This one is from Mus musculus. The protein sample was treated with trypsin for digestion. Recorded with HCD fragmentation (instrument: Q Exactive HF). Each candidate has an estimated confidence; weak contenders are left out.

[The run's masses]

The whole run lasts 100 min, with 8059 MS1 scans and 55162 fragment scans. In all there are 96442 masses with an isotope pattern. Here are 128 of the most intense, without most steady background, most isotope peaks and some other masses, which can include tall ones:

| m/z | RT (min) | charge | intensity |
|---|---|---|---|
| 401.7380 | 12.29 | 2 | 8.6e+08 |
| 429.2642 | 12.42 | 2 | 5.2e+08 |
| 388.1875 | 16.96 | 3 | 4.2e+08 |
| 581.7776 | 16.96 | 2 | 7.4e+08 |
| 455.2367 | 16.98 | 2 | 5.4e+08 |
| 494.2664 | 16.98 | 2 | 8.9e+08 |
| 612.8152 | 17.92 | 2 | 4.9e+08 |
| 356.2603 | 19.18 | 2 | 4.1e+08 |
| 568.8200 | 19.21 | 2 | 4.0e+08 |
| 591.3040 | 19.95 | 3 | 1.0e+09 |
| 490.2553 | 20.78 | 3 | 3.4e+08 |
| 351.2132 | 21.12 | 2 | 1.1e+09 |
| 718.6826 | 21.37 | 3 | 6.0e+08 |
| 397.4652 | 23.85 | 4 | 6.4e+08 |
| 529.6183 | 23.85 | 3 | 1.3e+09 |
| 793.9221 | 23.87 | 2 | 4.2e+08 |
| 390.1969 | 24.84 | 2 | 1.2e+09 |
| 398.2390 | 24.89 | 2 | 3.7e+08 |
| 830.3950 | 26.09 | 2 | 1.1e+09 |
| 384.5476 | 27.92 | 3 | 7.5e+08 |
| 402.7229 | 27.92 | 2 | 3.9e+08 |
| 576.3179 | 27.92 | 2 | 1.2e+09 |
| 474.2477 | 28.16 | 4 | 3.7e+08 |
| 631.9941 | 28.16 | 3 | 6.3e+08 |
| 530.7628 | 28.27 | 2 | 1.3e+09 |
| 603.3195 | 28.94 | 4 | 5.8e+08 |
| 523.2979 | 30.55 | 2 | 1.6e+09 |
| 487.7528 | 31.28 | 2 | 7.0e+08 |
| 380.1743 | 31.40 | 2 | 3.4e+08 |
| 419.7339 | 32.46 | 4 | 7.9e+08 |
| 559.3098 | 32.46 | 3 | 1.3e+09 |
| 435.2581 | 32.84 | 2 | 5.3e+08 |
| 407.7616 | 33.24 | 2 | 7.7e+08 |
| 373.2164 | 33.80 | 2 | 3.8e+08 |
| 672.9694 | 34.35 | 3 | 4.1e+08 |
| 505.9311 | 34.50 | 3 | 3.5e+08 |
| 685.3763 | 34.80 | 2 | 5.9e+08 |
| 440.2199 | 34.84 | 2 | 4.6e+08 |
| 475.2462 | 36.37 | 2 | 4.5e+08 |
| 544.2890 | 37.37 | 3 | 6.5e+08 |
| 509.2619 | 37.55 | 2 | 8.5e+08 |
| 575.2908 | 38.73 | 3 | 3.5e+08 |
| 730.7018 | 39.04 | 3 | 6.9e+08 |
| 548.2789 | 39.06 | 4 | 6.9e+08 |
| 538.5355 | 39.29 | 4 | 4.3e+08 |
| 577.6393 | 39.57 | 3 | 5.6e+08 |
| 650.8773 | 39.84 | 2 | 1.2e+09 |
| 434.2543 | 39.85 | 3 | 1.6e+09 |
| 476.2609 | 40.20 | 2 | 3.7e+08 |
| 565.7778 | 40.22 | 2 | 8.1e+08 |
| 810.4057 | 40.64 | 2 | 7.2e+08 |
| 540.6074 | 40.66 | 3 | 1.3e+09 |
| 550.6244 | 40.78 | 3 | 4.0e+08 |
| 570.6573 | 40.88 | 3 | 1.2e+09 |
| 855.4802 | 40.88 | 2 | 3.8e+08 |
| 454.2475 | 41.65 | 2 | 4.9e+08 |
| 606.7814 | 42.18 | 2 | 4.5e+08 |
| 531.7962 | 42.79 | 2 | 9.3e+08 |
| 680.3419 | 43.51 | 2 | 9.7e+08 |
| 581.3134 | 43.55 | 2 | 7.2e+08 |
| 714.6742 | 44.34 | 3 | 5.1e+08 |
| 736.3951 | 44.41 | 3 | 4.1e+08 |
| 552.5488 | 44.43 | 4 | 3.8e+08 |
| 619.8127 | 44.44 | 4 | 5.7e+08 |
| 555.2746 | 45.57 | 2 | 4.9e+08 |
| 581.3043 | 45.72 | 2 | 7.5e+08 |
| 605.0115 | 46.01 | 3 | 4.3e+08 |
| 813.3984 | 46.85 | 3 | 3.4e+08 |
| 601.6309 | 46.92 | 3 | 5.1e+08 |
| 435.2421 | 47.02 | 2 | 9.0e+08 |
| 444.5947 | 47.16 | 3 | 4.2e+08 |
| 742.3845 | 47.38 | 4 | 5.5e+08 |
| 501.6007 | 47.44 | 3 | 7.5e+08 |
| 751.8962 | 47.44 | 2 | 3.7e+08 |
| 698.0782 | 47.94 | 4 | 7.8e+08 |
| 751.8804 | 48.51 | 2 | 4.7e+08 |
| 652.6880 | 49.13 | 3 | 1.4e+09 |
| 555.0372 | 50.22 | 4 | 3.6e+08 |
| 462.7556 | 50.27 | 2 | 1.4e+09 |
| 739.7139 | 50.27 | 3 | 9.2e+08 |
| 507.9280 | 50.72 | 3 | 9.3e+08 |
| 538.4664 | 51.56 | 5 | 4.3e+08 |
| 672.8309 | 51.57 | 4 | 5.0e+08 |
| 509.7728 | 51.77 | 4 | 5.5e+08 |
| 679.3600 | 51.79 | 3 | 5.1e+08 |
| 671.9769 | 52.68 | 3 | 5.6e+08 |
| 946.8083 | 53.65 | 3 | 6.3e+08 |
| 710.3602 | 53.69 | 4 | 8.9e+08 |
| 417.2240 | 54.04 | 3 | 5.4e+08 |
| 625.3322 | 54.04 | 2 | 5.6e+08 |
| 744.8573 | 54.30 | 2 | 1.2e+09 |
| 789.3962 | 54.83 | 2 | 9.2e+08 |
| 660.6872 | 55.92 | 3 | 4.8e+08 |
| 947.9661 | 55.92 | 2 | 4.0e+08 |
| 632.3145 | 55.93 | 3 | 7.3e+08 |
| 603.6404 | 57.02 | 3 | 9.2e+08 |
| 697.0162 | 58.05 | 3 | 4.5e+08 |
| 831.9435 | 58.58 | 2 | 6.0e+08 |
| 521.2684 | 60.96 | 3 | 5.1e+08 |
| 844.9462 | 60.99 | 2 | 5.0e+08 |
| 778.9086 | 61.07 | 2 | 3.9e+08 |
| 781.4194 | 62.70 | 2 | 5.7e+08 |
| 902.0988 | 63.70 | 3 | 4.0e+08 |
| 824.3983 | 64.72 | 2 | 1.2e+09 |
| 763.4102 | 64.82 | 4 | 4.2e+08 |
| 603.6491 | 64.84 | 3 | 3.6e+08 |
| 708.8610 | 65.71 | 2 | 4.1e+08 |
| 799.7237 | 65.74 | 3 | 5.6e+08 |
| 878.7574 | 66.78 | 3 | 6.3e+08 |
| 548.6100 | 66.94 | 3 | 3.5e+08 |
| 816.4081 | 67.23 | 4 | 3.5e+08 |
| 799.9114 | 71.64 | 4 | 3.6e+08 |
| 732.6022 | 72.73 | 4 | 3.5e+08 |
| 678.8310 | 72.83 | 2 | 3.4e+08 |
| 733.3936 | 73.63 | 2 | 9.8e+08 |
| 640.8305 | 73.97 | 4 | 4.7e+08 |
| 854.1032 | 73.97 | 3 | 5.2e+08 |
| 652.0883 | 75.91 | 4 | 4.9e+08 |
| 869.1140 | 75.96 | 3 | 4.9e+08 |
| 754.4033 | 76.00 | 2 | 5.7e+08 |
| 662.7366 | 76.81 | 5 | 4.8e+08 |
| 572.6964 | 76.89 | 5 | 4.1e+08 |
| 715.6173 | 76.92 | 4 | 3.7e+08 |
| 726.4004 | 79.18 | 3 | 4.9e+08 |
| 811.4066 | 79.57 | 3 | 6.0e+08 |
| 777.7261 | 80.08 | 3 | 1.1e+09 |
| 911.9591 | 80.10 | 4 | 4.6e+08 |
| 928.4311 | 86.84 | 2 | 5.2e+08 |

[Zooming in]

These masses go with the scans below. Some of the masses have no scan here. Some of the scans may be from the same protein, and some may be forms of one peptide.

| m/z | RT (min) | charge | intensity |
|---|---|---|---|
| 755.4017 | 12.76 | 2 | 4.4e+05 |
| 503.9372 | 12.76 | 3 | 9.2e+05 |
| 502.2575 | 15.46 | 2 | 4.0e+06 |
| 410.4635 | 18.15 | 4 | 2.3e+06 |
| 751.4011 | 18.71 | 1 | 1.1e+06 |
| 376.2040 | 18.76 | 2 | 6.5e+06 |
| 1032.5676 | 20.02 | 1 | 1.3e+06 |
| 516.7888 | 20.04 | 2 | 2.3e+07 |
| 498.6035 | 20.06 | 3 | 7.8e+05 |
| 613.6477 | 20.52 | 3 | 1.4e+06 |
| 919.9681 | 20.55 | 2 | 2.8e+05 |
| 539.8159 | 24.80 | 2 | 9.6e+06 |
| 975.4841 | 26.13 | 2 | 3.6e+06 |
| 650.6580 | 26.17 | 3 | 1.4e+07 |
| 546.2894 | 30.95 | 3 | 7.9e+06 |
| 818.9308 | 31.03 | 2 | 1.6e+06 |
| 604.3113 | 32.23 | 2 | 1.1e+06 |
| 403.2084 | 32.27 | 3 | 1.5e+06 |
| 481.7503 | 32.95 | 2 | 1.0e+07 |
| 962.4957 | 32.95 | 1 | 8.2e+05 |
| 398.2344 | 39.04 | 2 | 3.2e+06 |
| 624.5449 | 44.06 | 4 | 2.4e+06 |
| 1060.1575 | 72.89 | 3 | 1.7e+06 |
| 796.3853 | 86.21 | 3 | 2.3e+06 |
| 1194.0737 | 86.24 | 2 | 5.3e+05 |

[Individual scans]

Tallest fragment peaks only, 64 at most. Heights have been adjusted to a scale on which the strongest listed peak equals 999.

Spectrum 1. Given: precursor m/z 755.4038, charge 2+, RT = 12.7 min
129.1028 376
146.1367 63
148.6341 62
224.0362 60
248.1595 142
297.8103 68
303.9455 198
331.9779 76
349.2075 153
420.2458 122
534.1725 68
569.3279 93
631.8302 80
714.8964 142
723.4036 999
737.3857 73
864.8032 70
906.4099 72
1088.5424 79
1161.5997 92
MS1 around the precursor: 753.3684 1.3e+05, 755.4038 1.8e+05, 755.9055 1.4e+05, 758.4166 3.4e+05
Candidate sequences:
#1 LKETDRM[Oxidation]SIATTK - 90%
Peak annotations: y2 = 248.1595; y3 = 349.2075; y4 = 420.2458; b10 = 1161.5997; b11++ = 631.8302; y1-H2O = 129.1028; precursor-CH4SO++ = 723.4036

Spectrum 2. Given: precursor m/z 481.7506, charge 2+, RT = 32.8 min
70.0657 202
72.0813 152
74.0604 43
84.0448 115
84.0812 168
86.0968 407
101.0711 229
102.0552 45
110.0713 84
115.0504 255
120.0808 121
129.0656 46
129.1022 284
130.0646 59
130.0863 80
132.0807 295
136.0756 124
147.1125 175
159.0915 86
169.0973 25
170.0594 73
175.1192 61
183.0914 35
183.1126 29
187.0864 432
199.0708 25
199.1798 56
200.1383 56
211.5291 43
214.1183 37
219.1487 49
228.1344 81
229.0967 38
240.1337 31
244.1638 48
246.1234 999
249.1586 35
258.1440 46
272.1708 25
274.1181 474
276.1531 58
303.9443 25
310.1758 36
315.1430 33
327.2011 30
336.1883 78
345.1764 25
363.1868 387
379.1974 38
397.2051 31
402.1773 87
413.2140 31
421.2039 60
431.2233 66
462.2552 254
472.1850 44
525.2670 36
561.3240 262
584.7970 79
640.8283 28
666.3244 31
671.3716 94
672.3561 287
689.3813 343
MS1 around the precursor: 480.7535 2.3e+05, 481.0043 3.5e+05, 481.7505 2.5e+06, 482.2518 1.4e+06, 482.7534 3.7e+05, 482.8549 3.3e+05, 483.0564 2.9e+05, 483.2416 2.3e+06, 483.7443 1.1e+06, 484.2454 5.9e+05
Candidate sequences:
#1 SWQVVSEK - 99%
Peak annotations: y1 = 147.1125; y2 = 276.1531; y3 = 363.1868; y4 = 462.2552; y5 = 561.3240; y6 = 689.3813; b2 = 274.1181; b3 = 402.1773; y1-H2O = 129.1022; y1-NH3 = 130.0863; y2-H2O = 258.1440; y3-H2O = 345.1764; y6-H2O = 671.3716; y6-NH3 = 672.3561; y6-H2O++ = 336.1883; a2 = 246.1234; int(QV-CO) = 200.1383; int(QV) = 228.1344; int(WQ) = 315.1430; int(QVV) = 327.2011; immonium V = 72.0813; immonium E-H2O = 84.0448; immonium K-NH3 = 84.0812; immonium Q = 101.0711; immonium E = 102.0552; immonium W = 159.0915

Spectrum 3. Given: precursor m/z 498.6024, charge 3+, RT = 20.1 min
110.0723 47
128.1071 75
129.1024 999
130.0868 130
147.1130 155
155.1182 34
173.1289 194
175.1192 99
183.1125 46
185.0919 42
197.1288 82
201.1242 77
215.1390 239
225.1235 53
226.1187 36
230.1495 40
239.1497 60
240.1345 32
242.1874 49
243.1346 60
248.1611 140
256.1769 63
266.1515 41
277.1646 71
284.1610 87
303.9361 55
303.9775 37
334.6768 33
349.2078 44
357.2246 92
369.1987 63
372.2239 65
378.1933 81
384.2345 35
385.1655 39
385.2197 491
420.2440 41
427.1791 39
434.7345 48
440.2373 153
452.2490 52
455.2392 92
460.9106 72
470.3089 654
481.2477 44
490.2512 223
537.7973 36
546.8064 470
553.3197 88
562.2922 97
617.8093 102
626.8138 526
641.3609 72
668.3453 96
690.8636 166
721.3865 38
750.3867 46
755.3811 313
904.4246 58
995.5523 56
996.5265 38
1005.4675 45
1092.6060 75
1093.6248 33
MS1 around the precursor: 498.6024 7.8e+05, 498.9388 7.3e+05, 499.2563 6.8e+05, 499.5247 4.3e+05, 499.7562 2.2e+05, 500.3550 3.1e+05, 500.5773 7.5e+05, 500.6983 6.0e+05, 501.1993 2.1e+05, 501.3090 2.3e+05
Against scan 1, the neutral mass is about 16.01 Da lighter. Recurring here: scan 1's y2, y3 and y4.
Candidate sequences:
#1 LKETDRMSIATTK - 99%
Peak annotations: y1 = 147.1130; y2 = 248.1611; y3 = 349.2078; y4 = 420.2440; y10++ = 562.2922; y11++ = 626.8138; y12++ = 690.8636; y12+++ = 460.9106; b2 = 242.1874; b8++ = 481.2477; y1-H2O = 129.1024; y1-NH3 = 130.0868; y2-H2O = 230.1495; y11-H2O++ = 617.8093
Probably mixed in: VTTVPPEKPATPQK (3+), giving b2 = 201.1242; y3 = 372.2239; y6 = 641.3609; y9 = 995.5523; y10 = 1092.6060

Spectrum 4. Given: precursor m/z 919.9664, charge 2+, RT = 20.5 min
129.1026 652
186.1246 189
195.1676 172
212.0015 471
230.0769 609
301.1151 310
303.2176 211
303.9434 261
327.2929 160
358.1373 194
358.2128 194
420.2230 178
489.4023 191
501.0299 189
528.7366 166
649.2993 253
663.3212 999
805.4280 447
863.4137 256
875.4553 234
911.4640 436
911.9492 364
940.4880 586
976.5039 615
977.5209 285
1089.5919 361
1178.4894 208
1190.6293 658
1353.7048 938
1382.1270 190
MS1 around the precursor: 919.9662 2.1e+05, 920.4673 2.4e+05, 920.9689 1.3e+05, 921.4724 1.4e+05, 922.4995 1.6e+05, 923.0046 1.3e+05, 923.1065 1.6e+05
Candidate sequences:
#1 NDAGKYTLTVENNSGKK - 99%
Peak annotations: y8 = 875.4553; y9 = 976.5039; y10 = 1089.5919; y11 = 1190.6293; y12 = 1353.7048; y15++ = 805.4280; b2 = 230.0769; b3 = 301.1151; b4 = 358.1373; b6 = 649.2993; b8 = 863.4137; y1-H2O = 129.1026; precursor-NH3++ = 911.4640; int(GK) = 186.1246; int(AGKY) = 420.2230

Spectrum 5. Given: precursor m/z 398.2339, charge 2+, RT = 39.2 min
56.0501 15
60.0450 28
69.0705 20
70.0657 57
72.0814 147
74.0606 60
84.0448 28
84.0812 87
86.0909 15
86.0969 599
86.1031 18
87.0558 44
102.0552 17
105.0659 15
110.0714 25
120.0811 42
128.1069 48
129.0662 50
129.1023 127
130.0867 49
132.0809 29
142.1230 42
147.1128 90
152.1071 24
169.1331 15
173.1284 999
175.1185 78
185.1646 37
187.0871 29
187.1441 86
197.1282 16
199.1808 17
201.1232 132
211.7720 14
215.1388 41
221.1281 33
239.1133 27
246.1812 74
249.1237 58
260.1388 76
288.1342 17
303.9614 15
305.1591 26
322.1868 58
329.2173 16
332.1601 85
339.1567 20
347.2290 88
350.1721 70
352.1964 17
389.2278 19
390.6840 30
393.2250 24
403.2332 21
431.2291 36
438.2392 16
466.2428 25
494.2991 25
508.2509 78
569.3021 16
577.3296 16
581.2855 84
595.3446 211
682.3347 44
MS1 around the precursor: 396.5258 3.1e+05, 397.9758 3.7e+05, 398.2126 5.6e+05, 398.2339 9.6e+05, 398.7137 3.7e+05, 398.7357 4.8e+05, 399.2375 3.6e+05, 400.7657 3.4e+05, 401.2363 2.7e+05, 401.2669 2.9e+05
Candidate sequences:
#1 SITFTVK - 99%
Peak annotations: y1 = 147.1128; y2 = 246.1812; y3 = 347.2290; y4 = 494.2991; y5 = 595.3446; b2 = 201.1232; y1-H2O = 129.1023; y1-NH3 = 130.0867; y3-H2O = 329.2173; y5-H2O = 577.3296; b4-H2O = 431.2291; a1 = 60.0450; a2 = 173.1284; precursor-H2O++ = 389.2278; int(IT-CO) = 187.1441; int(IT-H2O) = 197.1282; int(IT) = 215.1388; int(TF-CO) = 221.1281; int(TF) = 249.1237; int(TFT-H2O) = 332.1601; int(TFT) = 350.1721; immonium V = 72.0814; immonium T = 74.0606; immonium K-NH3 = 84.0812; immonium L/I = 86.0969; immonium F = 120.0811

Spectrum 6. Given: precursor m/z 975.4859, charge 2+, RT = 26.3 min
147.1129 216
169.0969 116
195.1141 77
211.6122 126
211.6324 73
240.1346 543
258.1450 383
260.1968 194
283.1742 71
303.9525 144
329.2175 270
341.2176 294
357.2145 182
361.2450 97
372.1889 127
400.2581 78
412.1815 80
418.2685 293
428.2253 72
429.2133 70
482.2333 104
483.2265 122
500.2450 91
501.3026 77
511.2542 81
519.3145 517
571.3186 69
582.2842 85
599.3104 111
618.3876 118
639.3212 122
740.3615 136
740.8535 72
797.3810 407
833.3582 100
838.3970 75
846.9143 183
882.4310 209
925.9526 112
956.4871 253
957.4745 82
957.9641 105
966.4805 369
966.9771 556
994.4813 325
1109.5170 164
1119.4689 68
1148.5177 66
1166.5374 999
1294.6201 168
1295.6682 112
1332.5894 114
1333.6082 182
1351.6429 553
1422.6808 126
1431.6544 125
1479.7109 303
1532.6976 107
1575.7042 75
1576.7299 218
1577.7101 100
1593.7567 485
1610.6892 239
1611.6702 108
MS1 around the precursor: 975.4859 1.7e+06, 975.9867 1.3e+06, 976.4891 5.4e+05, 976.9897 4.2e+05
Candidate sequences:
#1 VSAVNGAGKGDSC[Carbamidomethyl]EVTGTIK - 99%
Peak annotations: y1 = 147.1129; y2 = 260.1968; y3 = 361.2450; y4 = 418.2685; y5 = 519.3145; y6 = 618.3876; y9 = 994.4813; y10 = 1109.5170; y11 = 1166.5374; y12 = 1294.6201; y13 = 1351.6429; y14 = 1422.6808; y15 = 1479.7109; y15++ = 740.3615; y16 = 1593.7567; y16++ = 797.3810; y17++ = 846.9143; y18++ = 882.4310; y19++ = 925.9526; b3 = 258.1450; b4 = 357.2145; b7 = 599.3104; b11 = 956.4871; b14 = 1332.5894; b15 = 1431.6544; b16 = 1532.6976; y4-H2O = 400.2581; y5-H2O = 501.3026; y11-H2O = 1148.5177; y16-NH3 = 1576.7299; y17-NH3++ = 838.3970; b2-H2O = 169.0969; b3-H2O = 240.1346; b6-NH3 = 511.2542; b7-NH3 = 582.2842; a4 = 329.2175; a7 = 571.3186; precursor-H2O++ = 966.4805; precursor-NH3++ = 966.9771; int(SAVN) = 372.1889

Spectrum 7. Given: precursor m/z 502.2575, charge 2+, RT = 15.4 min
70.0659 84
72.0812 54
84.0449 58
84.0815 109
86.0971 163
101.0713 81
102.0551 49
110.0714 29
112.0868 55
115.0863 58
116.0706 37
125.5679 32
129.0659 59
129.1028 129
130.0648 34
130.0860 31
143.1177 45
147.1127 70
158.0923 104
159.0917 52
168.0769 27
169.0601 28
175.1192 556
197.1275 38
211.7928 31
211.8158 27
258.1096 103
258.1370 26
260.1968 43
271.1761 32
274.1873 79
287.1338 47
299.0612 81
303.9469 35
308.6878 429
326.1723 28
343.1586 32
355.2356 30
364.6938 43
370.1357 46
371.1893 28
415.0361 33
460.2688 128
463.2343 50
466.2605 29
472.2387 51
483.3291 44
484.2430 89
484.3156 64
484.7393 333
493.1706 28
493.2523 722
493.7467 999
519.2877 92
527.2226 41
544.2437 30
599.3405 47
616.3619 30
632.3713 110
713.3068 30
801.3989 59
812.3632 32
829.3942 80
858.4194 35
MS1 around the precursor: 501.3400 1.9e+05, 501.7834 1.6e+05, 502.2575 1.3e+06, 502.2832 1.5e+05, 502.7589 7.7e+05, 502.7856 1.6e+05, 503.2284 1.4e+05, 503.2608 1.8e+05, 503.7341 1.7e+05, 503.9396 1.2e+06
Candidate sequences:
#1 QGSDRWVR - 99%
Peak annotations: y1 = 175.1192; y2 = 274.1873; y3 = 460.2688; y4 = 616.3619; y4++ = 308.6878; b5 = 544.2437; b7 = 829.3942; y4-NH3 = 599.3405; y6-NH3 = 801.3989; y7-NH3 = 858.4194; b2-H2O = 168.0769; b2-NH3 = 169.0601; b4-H2O = 370.1357; b5-NH3 = 527.2226; b6-NH3 = 713.3068; b7-NH3 = 812.3632; a1 = 101.0713; a2 = 158.0923; precursor-H2O++ = 493.2523; precursor-NH3++ = 493.7467; immonium V = 72.0812; immonium Q-NH3 = 84.0449; immonium R-NH3 = 112.0868; immonium W = 159.0917

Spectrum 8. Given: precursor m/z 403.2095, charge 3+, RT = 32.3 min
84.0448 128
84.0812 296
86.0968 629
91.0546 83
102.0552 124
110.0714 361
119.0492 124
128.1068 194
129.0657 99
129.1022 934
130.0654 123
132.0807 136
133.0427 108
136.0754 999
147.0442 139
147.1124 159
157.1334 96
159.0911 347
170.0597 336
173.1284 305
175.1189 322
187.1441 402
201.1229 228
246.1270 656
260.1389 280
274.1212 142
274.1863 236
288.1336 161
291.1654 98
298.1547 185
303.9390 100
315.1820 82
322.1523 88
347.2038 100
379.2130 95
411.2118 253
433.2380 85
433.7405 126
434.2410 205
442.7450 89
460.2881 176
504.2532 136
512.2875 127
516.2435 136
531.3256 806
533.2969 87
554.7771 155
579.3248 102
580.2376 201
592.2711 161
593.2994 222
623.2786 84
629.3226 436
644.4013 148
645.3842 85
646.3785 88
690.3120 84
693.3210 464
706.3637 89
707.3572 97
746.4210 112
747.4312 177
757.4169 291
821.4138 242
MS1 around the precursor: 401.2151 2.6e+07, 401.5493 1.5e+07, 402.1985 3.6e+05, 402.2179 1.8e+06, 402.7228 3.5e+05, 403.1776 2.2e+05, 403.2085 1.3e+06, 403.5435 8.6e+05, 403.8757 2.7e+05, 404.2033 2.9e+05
Candidate sequences:
#1 VTWKLEEM[Oxidation]R - 99%
Peak annotations: y1 = 175.1189; y2 = 322.1523; y4 = 580.2376; y5 = 693.3210; y6 = 821.4138; y6++ = 411.2118; y7++ = 504.2532; y8++ = 554.7771; b2 = 201.1229; b6 = 757.4169; b6++ = 379.2130; y4-CH4SO = 516.2435; y5-CH4SO = 629.3226; a2 = 173.1284; immonium E-H2O = 84.0448; immonium K-NH3 = 84.0812; immonium L/I = 86.0968; immonium E = 102.0552; immonium W = 159.0911

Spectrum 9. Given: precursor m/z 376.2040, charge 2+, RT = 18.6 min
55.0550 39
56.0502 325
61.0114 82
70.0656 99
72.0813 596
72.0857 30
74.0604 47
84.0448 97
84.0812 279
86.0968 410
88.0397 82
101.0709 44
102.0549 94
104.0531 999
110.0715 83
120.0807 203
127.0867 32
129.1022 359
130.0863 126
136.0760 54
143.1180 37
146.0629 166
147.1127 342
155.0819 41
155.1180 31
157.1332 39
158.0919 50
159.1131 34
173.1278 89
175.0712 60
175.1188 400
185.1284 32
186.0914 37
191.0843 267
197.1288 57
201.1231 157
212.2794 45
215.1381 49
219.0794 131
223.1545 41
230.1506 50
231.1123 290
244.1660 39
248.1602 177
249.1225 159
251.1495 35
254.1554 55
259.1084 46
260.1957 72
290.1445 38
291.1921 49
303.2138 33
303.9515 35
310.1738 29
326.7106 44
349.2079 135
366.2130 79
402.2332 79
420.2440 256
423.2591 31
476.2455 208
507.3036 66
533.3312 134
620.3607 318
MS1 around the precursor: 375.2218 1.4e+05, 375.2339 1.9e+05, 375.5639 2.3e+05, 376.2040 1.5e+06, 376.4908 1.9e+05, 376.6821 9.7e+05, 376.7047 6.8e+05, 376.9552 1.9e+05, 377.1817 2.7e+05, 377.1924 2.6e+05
Compared with scan 3, the neutral mass is about 742.39 Da lighter. Recurring here: that scan's y1, y2, y3 and y4.
Candidate sequences:
#1 MSIATTK - 99%
Peak annotations: y1 = 147.1127; y2 = 248.1602; y3 = 349.2079; y4 = 420.2440; y5 = 533.3312; y6 = 620.3607; b2 = 219.0794; y1-H2O = 129.1022; y1-NH3 = 130.0863; y2-H2O = 230.1506; y4-H2O = 402.2332; a2 = 191.0843; immonium T = 74.0604; immonium K-NH3 = 84.0812; immonium L/I = 86.0968; immonium M = 104.0531

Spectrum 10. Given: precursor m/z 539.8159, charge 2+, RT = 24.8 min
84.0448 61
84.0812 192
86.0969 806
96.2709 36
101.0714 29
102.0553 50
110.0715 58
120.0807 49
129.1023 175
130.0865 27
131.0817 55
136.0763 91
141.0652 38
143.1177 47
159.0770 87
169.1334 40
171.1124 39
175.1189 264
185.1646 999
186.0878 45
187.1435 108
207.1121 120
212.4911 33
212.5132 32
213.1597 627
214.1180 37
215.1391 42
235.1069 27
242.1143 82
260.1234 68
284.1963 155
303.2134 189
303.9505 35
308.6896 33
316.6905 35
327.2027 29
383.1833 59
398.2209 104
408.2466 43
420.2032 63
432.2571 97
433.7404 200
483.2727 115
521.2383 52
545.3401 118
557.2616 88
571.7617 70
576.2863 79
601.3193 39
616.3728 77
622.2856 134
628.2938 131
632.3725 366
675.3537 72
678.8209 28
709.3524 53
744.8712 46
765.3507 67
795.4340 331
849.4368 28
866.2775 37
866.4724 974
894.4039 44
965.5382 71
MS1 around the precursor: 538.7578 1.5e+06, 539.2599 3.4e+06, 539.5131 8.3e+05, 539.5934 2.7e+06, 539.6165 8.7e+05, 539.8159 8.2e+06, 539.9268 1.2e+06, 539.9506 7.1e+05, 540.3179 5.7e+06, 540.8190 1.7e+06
Candidate sequences:
#1 IVAYSIEKR - 99%
Peak annotations: y1 = 175.1189; y2 = 303.2134; y3 = 432.2571; y4 = 545.3401; y5 = 632.3725; y5++ = 316.6905; y6 = 795.4340; y6++ = 398.2209; y7 = 866.4724; y7++ = 433.7404; y8 = 965.5382; y8++ = 483.2727; b2 = 213.1597; b3 = 284.1963; a2 = 185.1646; int(VA-CO) = 143.1177; int(VA) = 171.1124; int(AY-CO) = 207.1121; int(AY) = 235.1069; immonium E-H2O = 84.0448; immonium K-NH3 = 84.0812; immonium L/I = 86.0969; immonium E = 102.0553; immonium Y = 136.0763
Probably mixed in: TGTITTFEHAHNMR (3+), giving b2 = 159.0770; b3 = 260.1234; y3 = 420.2032; y4 = 557.2616; y5 = 628.2938; y7 = 894.4039

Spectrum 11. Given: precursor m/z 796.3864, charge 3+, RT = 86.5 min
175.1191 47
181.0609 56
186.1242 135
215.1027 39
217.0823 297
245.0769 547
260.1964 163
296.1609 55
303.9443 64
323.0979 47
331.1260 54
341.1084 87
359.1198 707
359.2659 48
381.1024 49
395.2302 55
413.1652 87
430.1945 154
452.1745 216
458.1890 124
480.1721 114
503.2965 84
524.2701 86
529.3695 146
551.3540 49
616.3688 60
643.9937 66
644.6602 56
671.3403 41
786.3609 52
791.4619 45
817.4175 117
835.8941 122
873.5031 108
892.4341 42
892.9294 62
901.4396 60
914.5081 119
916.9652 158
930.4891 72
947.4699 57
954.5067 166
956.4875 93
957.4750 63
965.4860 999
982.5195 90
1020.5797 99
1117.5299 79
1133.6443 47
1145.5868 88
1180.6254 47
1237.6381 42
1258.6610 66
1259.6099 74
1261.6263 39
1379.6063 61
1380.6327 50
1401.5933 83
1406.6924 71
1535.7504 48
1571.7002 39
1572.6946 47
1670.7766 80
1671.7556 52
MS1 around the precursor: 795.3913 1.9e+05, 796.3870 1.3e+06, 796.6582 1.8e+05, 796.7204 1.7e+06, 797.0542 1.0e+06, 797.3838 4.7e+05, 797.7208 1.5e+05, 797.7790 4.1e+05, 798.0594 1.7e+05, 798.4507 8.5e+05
Candidate sequences:
#1 DENVPPTVEFGPEYFDGLVIK, carrying a sodium ion in place of a proton (+21.982 Da) at an undetermined site - 90%
Peak annotations: y2 = 260.1964; y3 = 359.2659; y5 = 529.3695; y7 = 791.4619; y10 = 1180.6254; y11 = 1237.6381; y13 = 1535.7504; y16++ = 916.9652; y17++ = 965.4860; b2 = 245.0769; b3 = 359.1198; b4 = 458.1890; y17-H2O++ = 956.4875; b3-H2O = 341.1084; a2 = 217.0823; a3 = 331.1260; a4 = 430.1945; int(PPT) = 296.1609; int(VPPT) = 395.2302

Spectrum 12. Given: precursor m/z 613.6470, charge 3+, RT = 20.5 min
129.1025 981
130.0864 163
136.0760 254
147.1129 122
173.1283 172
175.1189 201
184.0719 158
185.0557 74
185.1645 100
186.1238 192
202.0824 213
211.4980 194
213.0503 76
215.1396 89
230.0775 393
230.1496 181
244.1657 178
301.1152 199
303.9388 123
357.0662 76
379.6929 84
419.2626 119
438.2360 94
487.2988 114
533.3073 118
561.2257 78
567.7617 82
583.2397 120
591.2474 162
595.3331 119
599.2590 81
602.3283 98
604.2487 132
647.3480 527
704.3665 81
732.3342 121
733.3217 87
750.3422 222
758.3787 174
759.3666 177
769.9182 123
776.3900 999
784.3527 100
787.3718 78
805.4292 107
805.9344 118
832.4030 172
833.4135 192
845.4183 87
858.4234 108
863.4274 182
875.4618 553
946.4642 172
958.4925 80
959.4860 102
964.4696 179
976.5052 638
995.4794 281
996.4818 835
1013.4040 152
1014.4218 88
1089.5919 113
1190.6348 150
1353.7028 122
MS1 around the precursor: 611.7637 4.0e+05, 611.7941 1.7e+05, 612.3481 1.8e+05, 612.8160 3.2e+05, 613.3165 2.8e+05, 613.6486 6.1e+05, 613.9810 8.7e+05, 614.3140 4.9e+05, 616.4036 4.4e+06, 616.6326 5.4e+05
The same neutral mass as scan 4, in a different charge state and at about the same time. Recurring here: scan 4's b3, b8, y8, y9, y10, y11, y12 and y15++.
Candidate sequences:
#1 NDAGKYTLTVENNSGKK - 99%
Peak annotations: y1 = 147.1129; y4 = 419.2626; y5 = 533.3073; y6 = 647.3480; y7 = 776.3900; y8 = 875.4618; y8++ = 438.2360; y9 = 976.5052; y10 = 1089.5919; y11 = 1190.6348; y12 = 1353.7028; y14++ = 769.9182; y15++ = 805.4292; b2 = 230.0775; b3 = 301.1152; b7 = 750.3422; b8 = 863.4274; b9 = 964.4696; y1-H2O = 129.1025; y1-NH3 = 130.0864; y7-H2O = 758.3787; y7-NH3 = 759.3666; y7-H2O++ = 379.6929; y8-NH3 = 858.4234; y9-H2O = 958.4925; y9-NH3 = 959.4860; b2-NH3 = 213.0503; b7-H2O = 732.3342; b7-NH3 = 733.3217; b8-H2O = 845.4183; b9-H2O = 946.4642; a2 = 202.0824; int(GK) = 186.1238; int(TL) = 215.1396; immonium Y = 136.0760; y15++ 13C = 805.9344

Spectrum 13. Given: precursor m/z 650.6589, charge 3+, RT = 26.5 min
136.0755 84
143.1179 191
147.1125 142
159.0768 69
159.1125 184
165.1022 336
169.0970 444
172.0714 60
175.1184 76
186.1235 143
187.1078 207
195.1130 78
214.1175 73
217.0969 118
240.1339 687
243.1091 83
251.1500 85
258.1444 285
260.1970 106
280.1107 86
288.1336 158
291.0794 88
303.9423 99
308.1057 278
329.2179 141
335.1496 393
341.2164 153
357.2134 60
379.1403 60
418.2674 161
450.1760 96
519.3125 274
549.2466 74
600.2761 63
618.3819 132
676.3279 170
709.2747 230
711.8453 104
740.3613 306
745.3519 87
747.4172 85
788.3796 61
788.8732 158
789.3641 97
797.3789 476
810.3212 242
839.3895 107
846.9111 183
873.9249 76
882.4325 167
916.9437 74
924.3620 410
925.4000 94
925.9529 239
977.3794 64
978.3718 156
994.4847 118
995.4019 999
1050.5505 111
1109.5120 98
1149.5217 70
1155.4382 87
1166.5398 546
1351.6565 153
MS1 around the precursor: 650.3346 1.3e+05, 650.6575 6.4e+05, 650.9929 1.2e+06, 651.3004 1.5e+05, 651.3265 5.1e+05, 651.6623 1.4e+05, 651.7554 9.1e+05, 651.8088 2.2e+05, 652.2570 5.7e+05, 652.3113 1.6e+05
Same neutral mass as scan 6, at another charge and at about the same time. Shared peaks include that scan's y10, y11, y13, y15++, y16++, y17++, y18++ and y19++.
Candidate sequences:
#1 VSAVNGAGKGDSC[Carbamidomethyl]EVTGTIK - 99%
Peak annotations: y1 = 147.1125; y2 = 260.1970; y4 = 418.2674; y5 = 519.3125; y6 = 618.3819; y7 = 747.4172; y9 = 994.4847; y10 = 1109.5120; y11 = 1166.5398; y13 = 1351.6565; y13++ = 676.3279; y14++ = 711.8453; y15++ = 740.3613; y16++ = 797.3789; y17++ = 846.9111; y18++ = 882.4325; y19++ = 925.9529; b2 = 187.1078; b3 = 258.1444; b4 = 357.2134; y16-H2O++ = 788.3796; y16-NH3++ = 788.8732; y18-NH3++ = 873.9249; y19-H2O++ = 916.9437; b2-H2O = 169.0970; b3-H2O = 240.1339; a2 = 159.1125; a4 = 329.2179; int(SA) = 159.0768; int(NG) = 172.0714; int(GK) = 186.1235; int(VN) = 214.1175; int(NGA) = 243.1091

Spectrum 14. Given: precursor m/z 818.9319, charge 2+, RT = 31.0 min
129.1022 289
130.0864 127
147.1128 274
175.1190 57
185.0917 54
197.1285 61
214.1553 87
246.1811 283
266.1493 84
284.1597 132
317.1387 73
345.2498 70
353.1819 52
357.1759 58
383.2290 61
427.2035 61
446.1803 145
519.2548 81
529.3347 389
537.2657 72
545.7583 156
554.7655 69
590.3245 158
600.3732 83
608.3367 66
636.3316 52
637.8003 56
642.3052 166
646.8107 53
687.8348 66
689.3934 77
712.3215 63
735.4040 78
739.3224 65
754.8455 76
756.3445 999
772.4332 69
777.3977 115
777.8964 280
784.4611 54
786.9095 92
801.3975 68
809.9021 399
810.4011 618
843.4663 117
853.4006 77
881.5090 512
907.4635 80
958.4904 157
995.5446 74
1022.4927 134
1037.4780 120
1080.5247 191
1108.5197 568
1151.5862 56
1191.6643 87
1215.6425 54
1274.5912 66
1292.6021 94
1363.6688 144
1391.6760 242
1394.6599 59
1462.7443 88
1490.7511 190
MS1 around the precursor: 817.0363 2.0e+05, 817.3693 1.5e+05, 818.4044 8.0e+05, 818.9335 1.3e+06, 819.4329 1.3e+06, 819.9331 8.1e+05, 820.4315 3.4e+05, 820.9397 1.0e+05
Candidate sequences:
#1 C[Carbamidomethyl]REPVNPPSAPSVVK - 90%
Peak annotations: y1 = 147.1128; y2 = 246.1811; y3 = 345.2498; y5 = 529.3347; y6 = 600.3732; y8 = 784.4611; y9 = 881.5090; y10 = 995.5446; y12 = 1191.6643; b2 = 317.1387; b3 = 446.1803; b5 = 642.3052; b6 = 756.3445; b7 = 853.4006; b7++ = 427.2035; b9 = 1037.4780; b10 = 1108.5197; b10++ = 554.7655; b12 = 1292.6021; b12++ = 646.8107; b13 = 1391.6760; b14 = 1490.7511; y1-H2O = 129.1022; y1-NH3 = 130.0864; b6-NH3 = 739.3224; b10-H2O++ = 545.7583; b12-H2O = 1274.5912; b12-H2O++ = 637.8003; b13-NH3++ = 687.8348; a10 = 1080.5247; a14 = 1462.7443; int(PS) = 185.0917; int(PV) = 197.1285; int(PSV-H2O) = 266.1493; int(PSV) = 284.1597; int(PPSA) = 353.1819; int(PSVV) = 383.2290; int(PPSAPS) = 537.2657
Probably mixed in: QLDEKDAM[Oxidation]VSQLSR (2+), giving y1 = 175.1190; b3 = 357.1759; y5 = 590.3245; y6 = 689.3934; y8 = 907.4635; y9 = 1022.4927; y12 = 1394.6599

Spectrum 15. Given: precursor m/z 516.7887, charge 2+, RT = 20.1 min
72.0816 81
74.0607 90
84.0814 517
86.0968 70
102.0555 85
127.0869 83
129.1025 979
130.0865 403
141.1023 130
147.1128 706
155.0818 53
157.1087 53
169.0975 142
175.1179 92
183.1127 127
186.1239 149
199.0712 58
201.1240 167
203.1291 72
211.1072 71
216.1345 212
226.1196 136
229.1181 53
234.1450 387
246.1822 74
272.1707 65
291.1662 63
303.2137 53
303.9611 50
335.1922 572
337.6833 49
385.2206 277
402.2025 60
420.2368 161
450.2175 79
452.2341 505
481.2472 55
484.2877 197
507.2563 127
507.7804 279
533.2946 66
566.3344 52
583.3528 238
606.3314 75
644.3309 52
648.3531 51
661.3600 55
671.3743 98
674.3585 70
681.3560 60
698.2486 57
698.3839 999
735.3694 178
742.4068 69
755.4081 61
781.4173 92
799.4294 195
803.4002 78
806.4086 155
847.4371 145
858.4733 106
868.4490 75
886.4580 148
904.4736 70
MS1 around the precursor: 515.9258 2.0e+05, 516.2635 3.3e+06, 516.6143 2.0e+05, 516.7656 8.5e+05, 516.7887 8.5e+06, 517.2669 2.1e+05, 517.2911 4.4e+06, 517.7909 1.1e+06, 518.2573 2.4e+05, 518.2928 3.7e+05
Candidate sequences:
#1 RLDVVDTSK - 99%
Peak annotations: y1 = 147.1128; y2 = 234.1450; y3 = 335.1922; y4 = 450.2175; y6 = 648.3531; b3 = 385.2206; b4 = 484.2877; b5 = 583.3528; b6 = 698.3839; b7 = 799.4294; b8 = 886.4580; y1-H2O = 129.1025; y1-NH3 = 130.0865; y2-H2O = 216.1345; b5-NH3 = 566.3344; b6-NH3 = 681.3560; b7-H2O = 781.4173; b8-H2O = 868.4490; precursor-H2O++ = 507.7804; int(LD-CO) = 201.1240; int(LD) = 229.1181; immonium V = 72.0816; immonium T = 74.0607; immonium K-NH3 = 84.0814; immonium L/I = 86.0968

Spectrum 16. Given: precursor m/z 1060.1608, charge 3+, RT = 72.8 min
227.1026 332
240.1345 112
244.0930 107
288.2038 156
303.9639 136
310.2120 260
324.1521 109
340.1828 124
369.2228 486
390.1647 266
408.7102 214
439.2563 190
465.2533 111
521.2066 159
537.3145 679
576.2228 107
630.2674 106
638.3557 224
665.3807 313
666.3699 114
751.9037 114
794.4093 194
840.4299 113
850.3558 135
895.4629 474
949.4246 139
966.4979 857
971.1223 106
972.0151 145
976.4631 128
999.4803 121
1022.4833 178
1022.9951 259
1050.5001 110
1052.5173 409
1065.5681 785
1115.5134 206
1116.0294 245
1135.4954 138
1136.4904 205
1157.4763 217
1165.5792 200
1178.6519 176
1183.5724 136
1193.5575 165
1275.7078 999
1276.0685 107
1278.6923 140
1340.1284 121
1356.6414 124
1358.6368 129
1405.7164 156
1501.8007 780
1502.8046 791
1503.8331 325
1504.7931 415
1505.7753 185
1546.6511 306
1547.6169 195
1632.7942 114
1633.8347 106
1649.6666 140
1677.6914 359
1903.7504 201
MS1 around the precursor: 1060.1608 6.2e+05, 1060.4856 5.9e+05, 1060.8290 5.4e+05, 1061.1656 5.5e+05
Candidate sequences:
#1 VSAENEYGVGEPYEMPEPIVATEQPAPPR and a sodium ion in place of a proton (+21.982 Da), position not fixed by the fragments - 90%
Peak annotations: y3 = 369.2228; y5 = 537.3145; y6 = 665.3807; y7 = 794.4093; y8 = 895.4629; y9 = 966.4979; y10 = 1065.5681; y11 = 1178.6519; y12 = 1275.7078; y12++ = 638.3557; y14 = 1501.8007; y18++ = 1022.4833; y20++ = 1115.5134; y22++ = 1193.5575; b6 = 630.2674; b8 = 850.3558; b9 = 949.4246; b11 = 1135.4954; b14 = 1546.6511; b15 = 1677.6914; b17 = 1903.7504; b3-H2O = 240.1345; a15 = 1649.6666; int(EP) = 227.1026; int(EN) = 244.0930; int(PIV) = 310.2120; int(PEP) = 324.1521; int(EPY) = 390.1647; int(EPIV) = 439.2563; y14 13C = 1502.8046

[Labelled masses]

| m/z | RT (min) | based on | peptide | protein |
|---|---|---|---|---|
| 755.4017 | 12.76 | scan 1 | LKETDRM[Oxidation]SIATTK | Ttn |
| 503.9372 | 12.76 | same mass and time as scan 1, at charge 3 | LKETDRM[Oxidation]SIATTK | Ttn |
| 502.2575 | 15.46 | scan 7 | QGSDRWVR | Ttn |
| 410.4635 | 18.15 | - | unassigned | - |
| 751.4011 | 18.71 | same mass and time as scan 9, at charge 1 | MSIATTK | Ttn |
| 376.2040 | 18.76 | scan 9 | MSIATTK | Ttn |
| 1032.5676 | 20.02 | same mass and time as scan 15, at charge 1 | RLDVVDTSK | Ttn |
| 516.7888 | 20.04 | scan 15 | RLDVVDTSK | Ttn |
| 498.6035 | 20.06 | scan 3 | LKETDRMSIATTK | Ttn |
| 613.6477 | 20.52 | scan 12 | NDAGKYTLTVENNSGKK | Ttn |
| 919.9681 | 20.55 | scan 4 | NDAGKYTLTVENNSGKK | Ttn |
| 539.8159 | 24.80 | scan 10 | IVAYSIEKR | Ttn |
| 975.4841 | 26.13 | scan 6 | VSAVNGAGKGDSC[Carbamidomethyl]EVTGTIK | Ttn |
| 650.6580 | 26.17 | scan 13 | VSAVNGAGKGDSC[Carbamidomethyl]EVTGTIK | Ttn |
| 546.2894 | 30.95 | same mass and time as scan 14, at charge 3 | C[Carbamidomethyl]REPVNPPSAPSVVK | Ttn |
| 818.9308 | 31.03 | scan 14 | C[Carbamidomethyl]REPVNPPSAPSVVK | Ttn |
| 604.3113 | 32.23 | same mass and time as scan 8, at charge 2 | VTWKLEEM[Oxidation]R | Ttn |
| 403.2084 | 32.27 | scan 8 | VTWKLEEM[Oxidation]R | Ttn |
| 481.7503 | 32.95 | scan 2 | SWQVVSEK | Ttn |
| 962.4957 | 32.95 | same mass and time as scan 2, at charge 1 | SWQVVSEK | Ttn |
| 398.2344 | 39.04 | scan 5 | SITFTVK | Ttn |
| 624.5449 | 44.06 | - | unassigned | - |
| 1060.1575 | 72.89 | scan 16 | VSAENEYGVGEPYEMPEPIVATEQPAPPR and a sodium ion in place of a proton (+21.982 Da), position not fixed by the fragments | Ttn |
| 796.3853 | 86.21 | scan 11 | DENVPPTVEFGPEYFDGLVIK with a sodium ion in place of a proton (+21.982 Da) (unlocalised) | Ttn |
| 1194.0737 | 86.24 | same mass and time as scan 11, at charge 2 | DENVPPTVEFGPEYFDGLVIK, carrying a sodium ion in place of a proton (+21.982 Da) at an undetermined site | Ttn |

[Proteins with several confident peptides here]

- Scans 1, 2, 3, 4, 5, 6, 7, 8, 9, 10, 11, 12, 13, 14, 15 and 16: 13 peptides of Titin (Ttn, A2ASS6). These scans cover residues 29675-29691, 29740-29760, 30036-30050, 30117-30136, 30210-30233, 30283-30290, 30311-30348 and 30468-30489 of its 35213 residues.